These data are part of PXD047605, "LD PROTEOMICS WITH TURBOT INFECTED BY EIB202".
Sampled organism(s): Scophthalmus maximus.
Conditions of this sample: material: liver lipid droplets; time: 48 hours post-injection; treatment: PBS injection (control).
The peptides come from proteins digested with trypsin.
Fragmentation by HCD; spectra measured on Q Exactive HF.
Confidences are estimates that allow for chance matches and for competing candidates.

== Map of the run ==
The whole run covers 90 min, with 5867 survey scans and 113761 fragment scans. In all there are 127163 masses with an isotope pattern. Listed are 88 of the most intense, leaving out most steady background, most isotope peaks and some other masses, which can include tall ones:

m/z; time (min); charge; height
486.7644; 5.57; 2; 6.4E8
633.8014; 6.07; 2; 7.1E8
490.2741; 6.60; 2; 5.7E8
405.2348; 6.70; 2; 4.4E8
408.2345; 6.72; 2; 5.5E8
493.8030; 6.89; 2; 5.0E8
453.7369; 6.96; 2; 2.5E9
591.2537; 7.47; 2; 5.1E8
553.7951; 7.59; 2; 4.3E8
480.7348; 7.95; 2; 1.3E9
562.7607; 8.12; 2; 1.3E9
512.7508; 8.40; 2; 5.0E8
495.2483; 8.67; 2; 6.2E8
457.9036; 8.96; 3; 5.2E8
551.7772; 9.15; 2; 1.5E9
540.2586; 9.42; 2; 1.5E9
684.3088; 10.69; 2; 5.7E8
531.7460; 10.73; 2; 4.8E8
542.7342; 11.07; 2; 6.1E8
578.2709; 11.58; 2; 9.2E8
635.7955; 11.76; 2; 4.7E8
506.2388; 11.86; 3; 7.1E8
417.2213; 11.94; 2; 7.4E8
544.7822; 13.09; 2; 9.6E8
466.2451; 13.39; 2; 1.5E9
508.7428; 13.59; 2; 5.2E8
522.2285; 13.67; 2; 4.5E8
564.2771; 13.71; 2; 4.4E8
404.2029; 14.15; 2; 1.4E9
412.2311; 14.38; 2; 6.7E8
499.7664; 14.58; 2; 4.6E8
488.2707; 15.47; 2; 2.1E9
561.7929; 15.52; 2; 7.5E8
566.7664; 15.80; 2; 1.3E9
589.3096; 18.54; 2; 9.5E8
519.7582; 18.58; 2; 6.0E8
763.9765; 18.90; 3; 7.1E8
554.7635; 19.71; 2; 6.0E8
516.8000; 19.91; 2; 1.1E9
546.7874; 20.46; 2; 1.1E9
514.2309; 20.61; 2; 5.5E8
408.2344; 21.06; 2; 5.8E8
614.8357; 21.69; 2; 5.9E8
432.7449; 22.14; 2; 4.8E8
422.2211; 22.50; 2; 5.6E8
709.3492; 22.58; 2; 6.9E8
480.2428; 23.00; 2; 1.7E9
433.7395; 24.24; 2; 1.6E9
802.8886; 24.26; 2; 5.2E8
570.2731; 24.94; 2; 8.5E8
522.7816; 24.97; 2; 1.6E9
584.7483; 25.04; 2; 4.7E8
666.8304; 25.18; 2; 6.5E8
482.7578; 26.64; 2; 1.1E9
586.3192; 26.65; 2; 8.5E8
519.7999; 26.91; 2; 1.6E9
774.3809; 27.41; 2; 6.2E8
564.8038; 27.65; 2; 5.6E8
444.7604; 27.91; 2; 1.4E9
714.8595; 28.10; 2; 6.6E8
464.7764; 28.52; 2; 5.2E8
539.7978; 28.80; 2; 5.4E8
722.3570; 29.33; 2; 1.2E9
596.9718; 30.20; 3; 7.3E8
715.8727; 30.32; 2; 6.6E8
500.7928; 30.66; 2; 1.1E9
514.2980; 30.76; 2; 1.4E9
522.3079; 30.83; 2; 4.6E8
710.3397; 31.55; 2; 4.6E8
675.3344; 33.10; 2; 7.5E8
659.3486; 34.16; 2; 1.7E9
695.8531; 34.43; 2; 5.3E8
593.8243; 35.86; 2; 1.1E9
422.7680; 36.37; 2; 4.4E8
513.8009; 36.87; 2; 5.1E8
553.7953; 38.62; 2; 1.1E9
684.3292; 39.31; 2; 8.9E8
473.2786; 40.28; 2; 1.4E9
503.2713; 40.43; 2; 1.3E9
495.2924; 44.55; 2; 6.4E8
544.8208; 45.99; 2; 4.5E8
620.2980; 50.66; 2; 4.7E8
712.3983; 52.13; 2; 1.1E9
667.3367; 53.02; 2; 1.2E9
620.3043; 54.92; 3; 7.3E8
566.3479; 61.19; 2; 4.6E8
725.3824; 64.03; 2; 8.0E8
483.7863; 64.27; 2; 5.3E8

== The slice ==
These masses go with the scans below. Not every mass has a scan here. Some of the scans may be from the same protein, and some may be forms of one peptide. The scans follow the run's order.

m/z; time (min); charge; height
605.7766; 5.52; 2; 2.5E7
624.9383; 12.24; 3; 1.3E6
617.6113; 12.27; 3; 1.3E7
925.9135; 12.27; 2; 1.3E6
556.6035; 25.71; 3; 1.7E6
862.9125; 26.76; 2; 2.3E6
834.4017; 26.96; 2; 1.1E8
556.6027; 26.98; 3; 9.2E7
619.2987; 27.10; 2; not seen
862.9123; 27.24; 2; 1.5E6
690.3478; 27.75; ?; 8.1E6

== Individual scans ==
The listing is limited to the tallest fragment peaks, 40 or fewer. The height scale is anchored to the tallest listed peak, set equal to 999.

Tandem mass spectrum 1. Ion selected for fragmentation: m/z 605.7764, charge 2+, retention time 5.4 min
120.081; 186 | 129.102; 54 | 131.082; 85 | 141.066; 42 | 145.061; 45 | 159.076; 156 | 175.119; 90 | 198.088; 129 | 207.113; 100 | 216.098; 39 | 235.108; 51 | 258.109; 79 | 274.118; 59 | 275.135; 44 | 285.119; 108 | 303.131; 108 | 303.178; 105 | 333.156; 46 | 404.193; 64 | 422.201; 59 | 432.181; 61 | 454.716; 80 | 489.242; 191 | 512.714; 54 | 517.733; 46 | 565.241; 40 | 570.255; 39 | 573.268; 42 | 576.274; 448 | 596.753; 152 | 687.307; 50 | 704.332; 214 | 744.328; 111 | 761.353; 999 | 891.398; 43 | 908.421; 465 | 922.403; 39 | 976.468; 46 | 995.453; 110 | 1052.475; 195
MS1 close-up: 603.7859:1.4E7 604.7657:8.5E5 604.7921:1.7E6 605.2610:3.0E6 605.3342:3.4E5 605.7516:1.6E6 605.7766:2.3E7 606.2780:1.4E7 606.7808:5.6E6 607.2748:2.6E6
Peptide call: ASGSFGQSGEQR, high
Source protein: Soluble scavenger receptor cysteine-rich domain-containing protein SSC5D (SMAX5B_008157, A0A2U9CTD0)
Peak assignments: 120.08 (imm F); 131.08 (a(2)+); 141.07 (b(2)-H2O+); 145.06 (int. SG); 159.08 (b(2)+); 175.12 (y(1)+); 198.09 (b(3)-H2O+); 207.11 (int. SF-CO); 216.10 (b(3)+); 235.11 (int. SF); 258.11 (int. EQ); 275.14 (a(4)+); 285.12 (b(4)-H2O+); 303.13 (b(4)+); 303.18 (y(2)+); 333.16 (int. FGQ); 454.72 (y(8)++); 489.24 (y(4)+); 517.73 (y(10)-H2O++); 570.26 (y(11)++); 576.27 (y(5)+); 687.31 (y(6)-NH3+); 704.33 (y(6)+); 744.33 (y(7)-NH3+); 761.35 (y(7)+); 891.40 (y(8)-NH3+); 908.42 (y(8)+); 995.45 (y(9)+); 1052.48 (y(10)+)

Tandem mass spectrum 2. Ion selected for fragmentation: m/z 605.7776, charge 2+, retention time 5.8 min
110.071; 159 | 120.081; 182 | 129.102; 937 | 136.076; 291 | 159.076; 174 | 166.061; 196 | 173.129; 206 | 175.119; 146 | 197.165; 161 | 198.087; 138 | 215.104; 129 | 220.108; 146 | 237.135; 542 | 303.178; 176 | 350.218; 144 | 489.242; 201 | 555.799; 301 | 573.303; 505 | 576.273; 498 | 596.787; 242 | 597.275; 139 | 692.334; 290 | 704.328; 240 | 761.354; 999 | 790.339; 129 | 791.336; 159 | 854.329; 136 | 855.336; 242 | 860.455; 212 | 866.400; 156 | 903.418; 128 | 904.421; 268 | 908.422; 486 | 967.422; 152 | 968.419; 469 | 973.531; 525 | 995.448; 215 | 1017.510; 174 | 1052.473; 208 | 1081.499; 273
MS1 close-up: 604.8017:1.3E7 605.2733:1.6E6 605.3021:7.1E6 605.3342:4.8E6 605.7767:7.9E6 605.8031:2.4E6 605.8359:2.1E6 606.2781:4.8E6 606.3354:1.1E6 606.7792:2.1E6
The same precursor as scan 1 and at about the same time. The peaks in common include scan 1's y(2)+, y(4)+, y(5)+, y(6)+, y(7)+, y(8)+, y(9)+ and y(10)+.
Peptide call: ASGSFGQSGEQR, high
Source protein: Soluble scavenger receptor cysteine-rich domain-containing protein SSC5D (SMAX5B_008157, A0A2U9CTD0)
Peak assignments: 120.08 (imm F); 159.08 (b(2)+); 175.12 (y(1)+); 198.09 (b(3)-H2O+); 303.18 (y(2)+); 489.24 (y(4)+); 576.27 (y(5)+); 704.33 (y(6)+); 761.35 (y(7)+); 908.42 (y(8)+); 995.45 (y(9)+); 1052.47 (y(10)+)

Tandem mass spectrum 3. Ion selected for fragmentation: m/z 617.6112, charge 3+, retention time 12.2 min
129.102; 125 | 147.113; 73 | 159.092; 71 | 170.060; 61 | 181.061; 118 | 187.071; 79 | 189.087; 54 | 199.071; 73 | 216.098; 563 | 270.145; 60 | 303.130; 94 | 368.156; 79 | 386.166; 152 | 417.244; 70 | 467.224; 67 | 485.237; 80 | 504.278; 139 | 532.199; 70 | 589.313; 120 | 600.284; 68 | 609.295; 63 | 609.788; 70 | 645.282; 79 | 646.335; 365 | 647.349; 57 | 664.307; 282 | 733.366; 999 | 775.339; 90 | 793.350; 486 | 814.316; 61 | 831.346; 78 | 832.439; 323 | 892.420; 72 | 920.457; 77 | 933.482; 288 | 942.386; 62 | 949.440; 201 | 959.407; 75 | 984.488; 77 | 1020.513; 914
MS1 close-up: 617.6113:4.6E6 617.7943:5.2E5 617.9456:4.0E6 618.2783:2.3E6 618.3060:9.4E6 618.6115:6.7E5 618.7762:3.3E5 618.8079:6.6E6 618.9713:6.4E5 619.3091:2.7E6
Peptide call: TSNDNIGEAGVEC[+57.0215]SGNVK, high
Source protein: Soluble scavenger receptor cysteine-rich domain-containing protein SSC5D (SMAX5B_008157, A0A2U9CTD0)
Peak assignments: 129.10 (y(1)-H2O+); 147.11 (y(1)+); 189.09 (b(2)+); 303.13 (b(3)+); 417.24 (y(4)+); 504.28 (y(5)+); 532.20 (b(5)+); 645.28 (b(6)+); 664.31 (y(6)+); 775.34 (y(7)-H2O+); 793.35 (y(7)+); 814.32 (b(8)-NH3+); 831.35 (b(8)+); 892.42 (y(8)+); 942.39 (b(10)-NH3+); 949.44 (y(9)+); 959.41 (b(10)+)

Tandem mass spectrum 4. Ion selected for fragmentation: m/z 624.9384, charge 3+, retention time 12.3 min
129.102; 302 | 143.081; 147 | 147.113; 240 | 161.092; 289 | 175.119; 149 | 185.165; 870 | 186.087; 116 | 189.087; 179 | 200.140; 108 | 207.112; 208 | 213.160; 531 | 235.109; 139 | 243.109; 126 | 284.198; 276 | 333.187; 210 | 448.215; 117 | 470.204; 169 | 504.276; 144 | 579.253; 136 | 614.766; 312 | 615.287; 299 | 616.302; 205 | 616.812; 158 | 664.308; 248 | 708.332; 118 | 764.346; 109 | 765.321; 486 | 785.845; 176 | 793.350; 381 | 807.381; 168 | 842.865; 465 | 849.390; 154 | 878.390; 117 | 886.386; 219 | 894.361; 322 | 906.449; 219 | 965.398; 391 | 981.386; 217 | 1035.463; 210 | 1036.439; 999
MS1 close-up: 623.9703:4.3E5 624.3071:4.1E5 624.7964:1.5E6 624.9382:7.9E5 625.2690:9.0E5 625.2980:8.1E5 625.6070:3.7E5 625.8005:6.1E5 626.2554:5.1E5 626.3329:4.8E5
Compared with scan 3, the neutral mass is about 21.98 Da heavier. The peaks in common include scan 3's b(2)+, y(1)+, y(5)+, y(6)+ and y(7)+. Moved by the same mass: scan 3's b(10)+ to 981.39.
Peptide call: TSNDNIGEAGVEC[+57.0215]SGNVK and a sodium ion in place of a proton (+21.982 Da), position not fixed by the fragments, fairly high
Source protein: Soluble scavenger receptor cysteine-rich domain-containing protein SSC5D (SMAX5B_008157, A0A2U9CTD0)
Peak assignments: 129.10 (y(1)-H2O+); 147.11 (y(1)+); 161.09 (a(2)+); 189.09 (b(2)+); 504.28 (y(5)+); 614.77 (y(12)++); 664.31 (y(6)+); 785.85 (y(15)++); 793.35 (y(7)+); 842.87 (y(16)++); 886.39 (y(17)++); 981.39 (b(10)+)

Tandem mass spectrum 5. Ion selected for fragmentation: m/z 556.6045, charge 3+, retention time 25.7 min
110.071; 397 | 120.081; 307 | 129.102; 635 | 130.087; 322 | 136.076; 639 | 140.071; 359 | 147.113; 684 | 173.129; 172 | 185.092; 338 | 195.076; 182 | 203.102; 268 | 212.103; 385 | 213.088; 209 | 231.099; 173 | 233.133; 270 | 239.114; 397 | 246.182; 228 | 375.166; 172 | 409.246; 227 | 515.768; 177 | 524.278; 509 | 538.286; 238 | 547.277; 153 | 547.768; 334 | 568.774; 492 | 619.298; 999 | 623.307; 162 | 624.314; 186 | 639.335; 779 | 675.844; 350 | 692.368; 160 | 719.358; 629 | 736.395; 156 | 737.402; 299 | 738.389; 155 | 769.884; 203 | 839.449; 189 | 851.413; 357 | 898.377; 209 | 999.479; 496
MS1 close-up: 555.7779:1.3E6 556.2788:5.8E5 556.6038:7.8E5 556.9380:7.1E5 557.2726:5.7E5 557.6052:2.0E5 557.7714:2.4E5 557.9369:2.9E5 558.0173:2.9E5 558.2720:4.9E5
Peptide call: ETSLTHC[+57.0215]SLTEYVK, high
Source protein: Soluble scavenger receptor cysteine-rich domain-containing protein SSC5D (SMAX5B_008157, A0A2U9CTD0)
Peak assignments: 110.07 (imm H); 129.10 (y(1)-H2O+); 130.09 (y(1)-NH3+); 136.08 (imm Y); 147.11 (y(1)+); 203.10 (a(2)+); 213.09 (b(2)-H2O+); 231.10 (b(2)+); 239.11 (int. TH); 246.18 (y(2)+); 409.25 (y(3)+); 538.29 (y(4)+); 568.77 (y(9)++); 619.30 (y(10)++); 639.34 (y(5)+); 675.84 (y(11)++); 719.36 (y(12)++); 769.88 (y(13)++); 839.45 (y(7)+); 898.38 (b(8)-H2O+); 999.48 (y(8)+)

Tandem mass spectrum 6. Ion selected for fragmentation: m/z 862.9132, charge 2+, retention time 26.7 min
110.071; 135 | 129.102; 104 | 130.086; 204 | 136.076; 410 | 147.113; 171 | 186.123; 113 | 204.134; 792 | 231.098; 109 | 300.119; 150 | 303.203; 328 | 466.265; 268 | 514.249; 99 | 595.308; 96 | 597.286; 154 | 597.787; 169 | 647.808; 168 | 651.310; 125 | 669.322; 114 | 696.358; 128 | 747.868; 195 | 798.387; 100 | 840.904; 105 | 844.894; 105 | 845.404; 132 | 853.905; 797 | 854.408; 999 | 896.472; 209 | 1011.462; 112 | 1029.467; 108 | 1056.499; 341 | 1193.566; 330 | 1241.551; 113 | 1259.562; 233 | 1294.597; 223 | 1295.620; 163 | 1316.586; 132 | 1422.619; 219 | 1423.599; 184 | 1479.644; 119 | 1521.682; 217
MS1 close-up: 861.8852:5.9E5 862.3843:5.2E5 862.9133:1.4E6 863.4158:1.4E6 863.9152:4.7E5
Peptide call: no confident match

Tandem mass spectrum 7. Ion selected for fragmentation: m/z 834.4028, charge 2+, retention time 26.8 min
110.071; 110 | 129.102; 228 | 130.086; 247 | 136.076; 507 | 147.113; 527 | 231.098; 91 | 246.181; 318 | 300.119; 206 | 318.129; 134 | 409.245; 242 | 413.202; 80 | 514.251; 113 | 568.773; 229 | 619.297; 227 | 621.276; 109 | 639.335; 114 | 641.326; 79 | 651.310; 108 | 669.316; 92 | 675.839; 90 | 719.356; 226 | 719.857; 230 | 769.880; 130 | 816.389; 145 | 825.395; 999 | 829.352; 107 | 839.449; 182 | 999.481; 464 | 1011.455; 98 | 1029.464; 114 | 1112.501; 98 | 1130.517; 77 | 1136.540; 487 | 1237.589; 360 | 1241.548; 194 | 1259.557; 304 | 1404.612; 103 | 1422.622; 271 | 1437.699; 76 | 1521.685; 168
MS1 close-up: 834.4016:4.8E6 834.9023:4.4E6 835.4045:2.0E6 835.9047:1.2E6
The same neutral mass as scan 5, at another charge. The peaks in common include scan 5's y(5)+, y(7)+, y(8)+, y(9)++, y(10)++, y(11)++, y(12)++ and y(13)++.
Peptide call: ETSLTHC[+57.0215]SLTEYVK, high
Source protein: Soluble scavenger receptor cysteine-rich domain-containing protein SSC5D (SMAX5B_008157, A0A2U9CTD0)
Peak assignments: 110.07 (imm H); 129.10 (y(1)-H2O+); 130.09 (y(1)-NH3+); 136.08 (imm Y); 147.11 (y(1)+); 231.10 (b(2)+); 246.18 (y(2)+); 300.12 (b(3)-H2O+); 318.13 (b(3)+); 409.25 (y(3)+); 413.20 (b(4)-H2O+); 514.25 (b(5)-H2O+); 568.77 (y(9)++); 619.30 (y(10)++); 621.28 (b(11)-H2O++); 639.34 (y(5)+); 641.33 (a(6)+); 651.31 (b(6)-H2O+); 669.32 (b(6)+); 675.84 (y(11)++); 719.36 (y(12)++); 719.86 (y(12)++ M+1); 769.88 (y(13)++); 825.40 (precursor-H2O++); 829.35 (b(7)+); 839.45 (y(7)+); 999.48 (y(8)+); 1011.46 (b(9)-H2O+); 1029.46 (b(9)+); 1112.50 (b(10)-H2O+); 1130.52 (b(10)+); 1136.54 (y(9)+); 1237.59 (y(10)+); 1241.55 (b(11)-H2O+); 1259.56 (b(11)+); 1404.61 (b(12)-H2O+); 1422.62 (b(12)+); 1437.70 (y(12)+); 1521.69 (b(13)+)

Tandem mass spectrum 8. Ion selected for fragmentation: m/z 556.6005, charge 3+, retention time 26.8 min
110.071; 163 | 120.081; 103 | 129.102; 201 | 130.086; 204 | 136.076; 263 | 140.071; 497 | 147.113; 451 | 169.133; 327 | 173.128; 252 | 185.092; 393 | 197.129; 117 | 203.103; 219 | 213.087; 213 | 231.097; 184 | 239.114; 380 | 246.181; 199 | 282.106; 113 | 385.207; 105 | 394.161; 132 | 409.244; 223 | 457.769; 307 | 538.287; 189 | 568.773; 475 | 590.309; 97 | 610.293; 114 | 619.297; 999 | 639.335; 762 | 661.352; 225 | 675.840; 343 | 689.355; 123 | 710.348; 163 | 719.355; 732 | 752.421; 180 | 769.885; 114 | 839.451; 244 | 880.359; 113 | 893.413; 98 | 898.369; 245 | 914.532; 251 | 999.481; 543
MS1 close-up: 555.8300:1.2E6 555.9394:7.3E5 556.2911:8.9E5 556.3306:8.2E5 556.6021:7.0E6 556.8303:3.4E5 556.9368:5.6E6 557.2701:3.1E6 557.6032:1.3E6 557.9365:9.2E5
Same neutral mass as scan 7, in a different charge state and at about the same time. Shared peaks include scan 7's y(5)+, y(7)+, y(8)+, y(9)++, y(10)++, y(11)++, y(12)++ and y(13)++.
Peptide call: ETSLTHC[+57.0215]SLTEYVK, high
Source protein: Soluble scavenger receptor cysteine-rich domain-containing protein SSC5D (SMAX5B_008157, A0A2U9CTD0)
Peak assignments: 110.07 (imm H); 129.10 (y(1)-H2O+); 130.09 (y(1)-NH3+); 136.08 (imm Y); 147.11 (y(1)+); 203.10 (a(2)+); 213.09 (b(2)-H2O+); 231.10 (b(2)+); 239.11 (int. TH); 246.18 (y(2)+); 394.16 (int. TEY); 409.24 (y(3)+); 538.29 (y(4)+); 568.77 (y(9)++); 610.29 (y(10)-H2O++); 619.30 (y(10)++); 639.34 (y(5)+); 675.84 (y(11)++); 710.35 (y(12)-H2O++); 719.36 (y(12)++); 752.42 (y(6)+); 769.89 (y(13)++); 839.45 (y(7)+); 898.37 (b(8)-H2O+); 999.48 (y(8)+)

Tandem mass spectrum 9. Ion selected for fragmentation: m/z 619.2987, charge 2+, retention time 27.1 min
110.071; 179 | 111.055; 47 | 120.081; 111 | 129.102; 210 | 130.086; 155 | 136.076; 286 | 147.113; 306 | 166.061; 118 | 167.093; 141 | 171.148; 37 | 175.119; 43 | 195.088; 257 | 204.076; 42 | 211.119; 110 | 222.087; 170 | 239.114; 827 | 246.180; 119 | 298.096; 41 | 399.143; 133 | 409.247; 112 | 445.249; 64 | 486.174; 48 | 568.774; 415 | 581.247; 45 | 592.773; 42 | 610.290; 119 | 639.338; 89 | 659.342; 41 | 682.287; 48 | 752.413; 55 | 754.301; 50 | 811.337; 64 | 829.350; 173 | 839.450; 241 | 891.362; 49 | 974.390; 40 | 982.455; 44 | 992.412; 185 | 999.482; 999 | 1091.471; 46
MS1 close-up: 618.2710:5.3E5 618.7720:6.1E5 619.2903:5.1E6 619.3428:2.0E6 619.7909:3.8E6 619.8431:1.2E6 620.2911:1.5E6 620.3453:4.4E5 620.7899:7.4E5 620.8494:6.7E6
Compared with scan 8, the neutral mass is about 430.20 Da lighter. The peaks in common include scan 8's y(1)+, y(2)+, y(3)+, y(5)+, y(6)+, y(7)+, y(8)+ and y(9)++.
Peptide call: THC[+57.0215]SLTEYVK, high
Source protein: Soluble scavenger receptor cysteine-rich domain-containing protein SSC5D (SMAX5B_008157, A0A2U9CTD0)
Peak assignments: 110.07 (imm H); 129.10 (y(1)-H2O+); 130.09 (y(1)-NH3+); 136.08 (imm Y); 147.11 (y(1)+); 211.12 (a(2)+); 239.11 (b(2)+); 246.18 (y(2)+); 298.10 (int. HC[+57.0215]); 399.14 (b(3)+); 409.25 (y(3)+); 486.17 (b(4)+); 568.77 (y(9)++); 581.25 (b(5)-H2O+); 610.29 (precursor-H2O++); 639.34 (y(5)+); 682.29 (b(6)-H2O+); 752.41 (y(6)+); 811.34 (b(7)-H2O+); 829.35 (b(7)+); 839.45 (y(7)+); 974.39 (b(8)-H2O+); 982.46 (y(8)-NH3+); 992.41 (b(8)+); 999.48 (y(8)+); 1091.47 (b(9)+)

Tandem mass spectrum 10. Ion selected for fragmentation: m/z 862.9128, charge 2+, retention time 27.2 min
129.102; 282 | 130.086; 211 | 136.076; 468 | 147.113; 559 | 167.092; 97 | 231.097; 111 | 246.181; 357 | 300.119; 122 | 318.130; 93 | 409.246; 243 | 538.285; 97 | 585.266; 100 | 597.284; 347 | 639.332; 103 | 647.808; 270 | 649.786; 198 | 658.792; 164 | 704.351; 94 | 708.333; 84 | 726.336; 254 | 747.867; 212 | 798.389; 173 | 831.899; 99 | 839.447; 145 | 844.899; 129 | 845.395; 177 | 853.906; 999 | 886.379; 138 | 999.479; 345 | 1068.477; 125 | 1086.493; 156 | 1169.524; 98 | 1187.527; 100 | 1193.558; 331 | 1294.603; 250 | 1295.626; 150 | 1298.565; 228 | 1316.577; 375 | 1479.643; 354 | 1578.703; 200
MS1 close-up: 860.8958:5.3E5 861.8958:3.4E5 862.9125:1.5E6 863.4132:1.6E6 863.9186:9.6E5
Against scan 5, this peptide measures about 57.02 Da heavier. Shared peaks include scan 5's b(2)+, y(1)+, y(2)+, y(3)+, y(4)+, y(5)+, y(7)+ and y(8)+. Moved by the same mass, divided by the ion's charge: that scan's y(9)++ to 597.28, y(10)++ to 647.81, y(11)++ to 704.35, y(12)++ to 747.87, y(13)++ to 798.39.
Peptide call: ETSLTH[+57.0215]C[+57.0215]SLTEYVK, fairly high
Source protein: Soluble scavenger receptor cysteine-rich domain-containing protein SSC5D (SMAX5B_008157, A0A2U9CTD0)
Peak assignments: 129.10 (y(1)-H2O+); 130.09 (y(1)-NH3+); 136.08 (imm Y); 147.11 (y(1)+); 231.10 (b(2)+); 246.18 (y(2)+); 300.12 (b(3)-H2O+); 318.13 (b(3)+); 409.25 (y(3)+); 538.29 (y(4)+); 585.27 (b(10)-H2O++); 597.28 (y(9)++); 639.33 (y(5)+); 647.81 (y(10)++); 649.79 (b(11)-H2O++); 658.79 (b(11)++); 704.35 (y(11)++); 708.33 (b(6)-H2O+); 726.34 (b(6)+); 747.87 (y(12)++); 798.39 (y(13)++); 839.45 (y(7)+); 853.91 (precursor-H2O++); 886.38 (b(7)+); 999.48 (y(8)+); 1068.48 (b(9)-H2O+); 1086.49 (b(9)+); 1169.52 (b(10)-H2O+); 1187.53 (b(10)+); 1193.56 (y(9)+); 1294.60 (y(10)+); 1298.57 (b(11)-H2O+); 1316.58 (b(11)+); 1479.64 (b(12)+); 1578.70 (b(13)+)

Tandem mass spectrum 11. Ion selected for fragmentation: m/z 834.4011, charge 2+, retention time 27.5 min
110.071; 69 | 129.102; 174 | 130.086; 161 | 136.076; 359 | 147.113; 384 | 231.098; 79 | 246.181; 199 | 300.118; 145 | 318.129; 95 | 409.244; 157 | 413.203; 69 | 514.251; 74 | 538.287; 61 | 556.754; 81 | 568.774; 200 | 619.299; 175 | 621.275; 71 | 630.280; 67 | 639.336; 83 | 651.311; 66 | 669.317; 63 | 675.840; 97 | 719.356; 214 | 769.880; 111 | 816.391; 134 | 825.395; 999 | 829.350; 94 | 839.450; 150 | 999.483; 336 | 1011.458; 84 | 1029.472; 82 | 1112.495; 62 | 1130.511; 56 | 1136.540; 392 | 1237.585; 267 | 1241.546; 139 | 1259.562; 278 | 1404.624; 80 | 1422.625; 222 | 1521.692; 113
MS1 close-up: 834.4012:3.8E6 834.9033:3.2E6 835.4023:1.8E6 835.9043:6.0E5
Same precursor as scan 7. The peaks in common include scan 7's y(8)+, y(9)+, y(9)++, y(10)+, y(10)++, y(11)++, y(12)++ and y(13)++.
Peptide call: ETSLTHC[+57.0215]SLTEYVK, high
Source protein: Soluble scavenger receptor cysteine-rich domain-containing protein SSC5D (SMAX5B_008157, A0A2U9CTD0)
Peak assignments: 110.07 (imm H); 129.10 (y(1)-H2O+); 130.09 (y(1)-NH3+); 136.08 (imm Y); 147.11 (y(1)+); 231.10 (b(2)+); 246.18 (y(2)+); 300.12 (b(3)-H2O+); 318.13 (b(3)+); 409.24 (y(3)+); 413.20 (b(4)-H2O+); 514.25 (b(5)-H2O+); 538.29 (y(4)+); 556.75 (b(10)-H2O++); 568.77 (y(9)++); 619.30 (y(10)++); 621.28 (b(11)-H2O++); 630.28 (b(11)++); 639.34 (y(5)+); 651.31 (b(6)-H2O+); 669.32 (b(6)+); 675.84 (y(11)++); 719.36 (y(12)++); 769.88 (y(13)++); 825.40 (precursor-H2O++); 829.35 (b(7)+); 839.45 (y(7)+); 999.48 (y(8)+); 1011.46 (b(9)-H2O+); 1029.47 (b(9)+); 1112.50 (b(10)-H2O+); 1130.51 (b(10)+); 1136.54 (y(9)+); 1237.59 (y(10)+); 1241.55 (b(11)-H2O+); 1259.56 (b(11)+); 1422.63 (b(12)+); 1521.69 (b(13)+)

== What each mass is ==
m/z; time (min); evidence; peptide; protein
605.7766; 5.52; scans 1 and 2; ASGSFGQSGEQR; Soluble scavenger receptor cysteine-rich domain-containing protein SSC5D (A0A2U9CTD0)
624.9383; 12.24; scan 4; TSNDNIGEAGVEC[+57.0215]SGNVK, carrying a sodium ion in place of a proton (+21.982 Da) at an undetermined site; Soluble scavenger receptor cysteine-rich domain-containing protein SSC5D (A0A2U9CTD0)
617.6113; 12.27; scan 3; TSNDNIGEAGVEC[+57.0215]SGNVK; Soluble scavenger receptor cysteine-rich domain-containing protein SSC5D (A0A2U9CTD0)
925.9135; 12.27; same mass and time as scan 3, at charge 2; TSNDNIGEAGVEC[+57.0215]SGNVK; Soluble scavenger receptor cysteine-rich domain-containing protein SSC5D (A0A2U9CTD0)
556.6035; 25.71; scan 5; ETSLTHC[+57.0215]SLTEYVK; Soluble scavenger receptor cysteine-rich domain-containing protein SSC5D (A0A2U9CTD0)
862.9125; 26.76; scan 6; no label; -
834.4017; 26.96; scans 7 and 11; ETSLTHC[+57.0215]SLTEYVK; Soluble scavenger receptor cysteine-rich domain-containing protein SSC5D (A0A2U9CTD0)
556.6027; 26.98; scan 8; ETSLTHC[+57.0215]SLTEYVK; Soluble scavenger receptor cysteine-rich domain-containing protein SSC5D (A0A2U9CTD0)
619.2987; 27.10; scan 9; THC[+57.0215]SLTEYVK; Soluble scavenger receptor cysteine-rich domain-containing protein SSC5D (A0A2U9CTD0)
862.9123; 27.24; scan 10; ETSLTH[+57.0215]C[+57.0215]SLTEYVK; Soluble scavenger receptor cysteine-rich domain-containing protein SSC5D (A0A2U9CTD0)
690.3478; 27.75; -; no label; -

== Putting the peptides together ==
- Scans 1, 2, 3, 4, 5, 7, 8, 9, 10 and 11: 4 peptides of Soluble scavenger receptor cysteine-rich domain-containing protein SSC5D (SMAX5B_008157, A0A2U9CTD0). These scans cover residues 813-824 and 834-865 of its 1497 residues.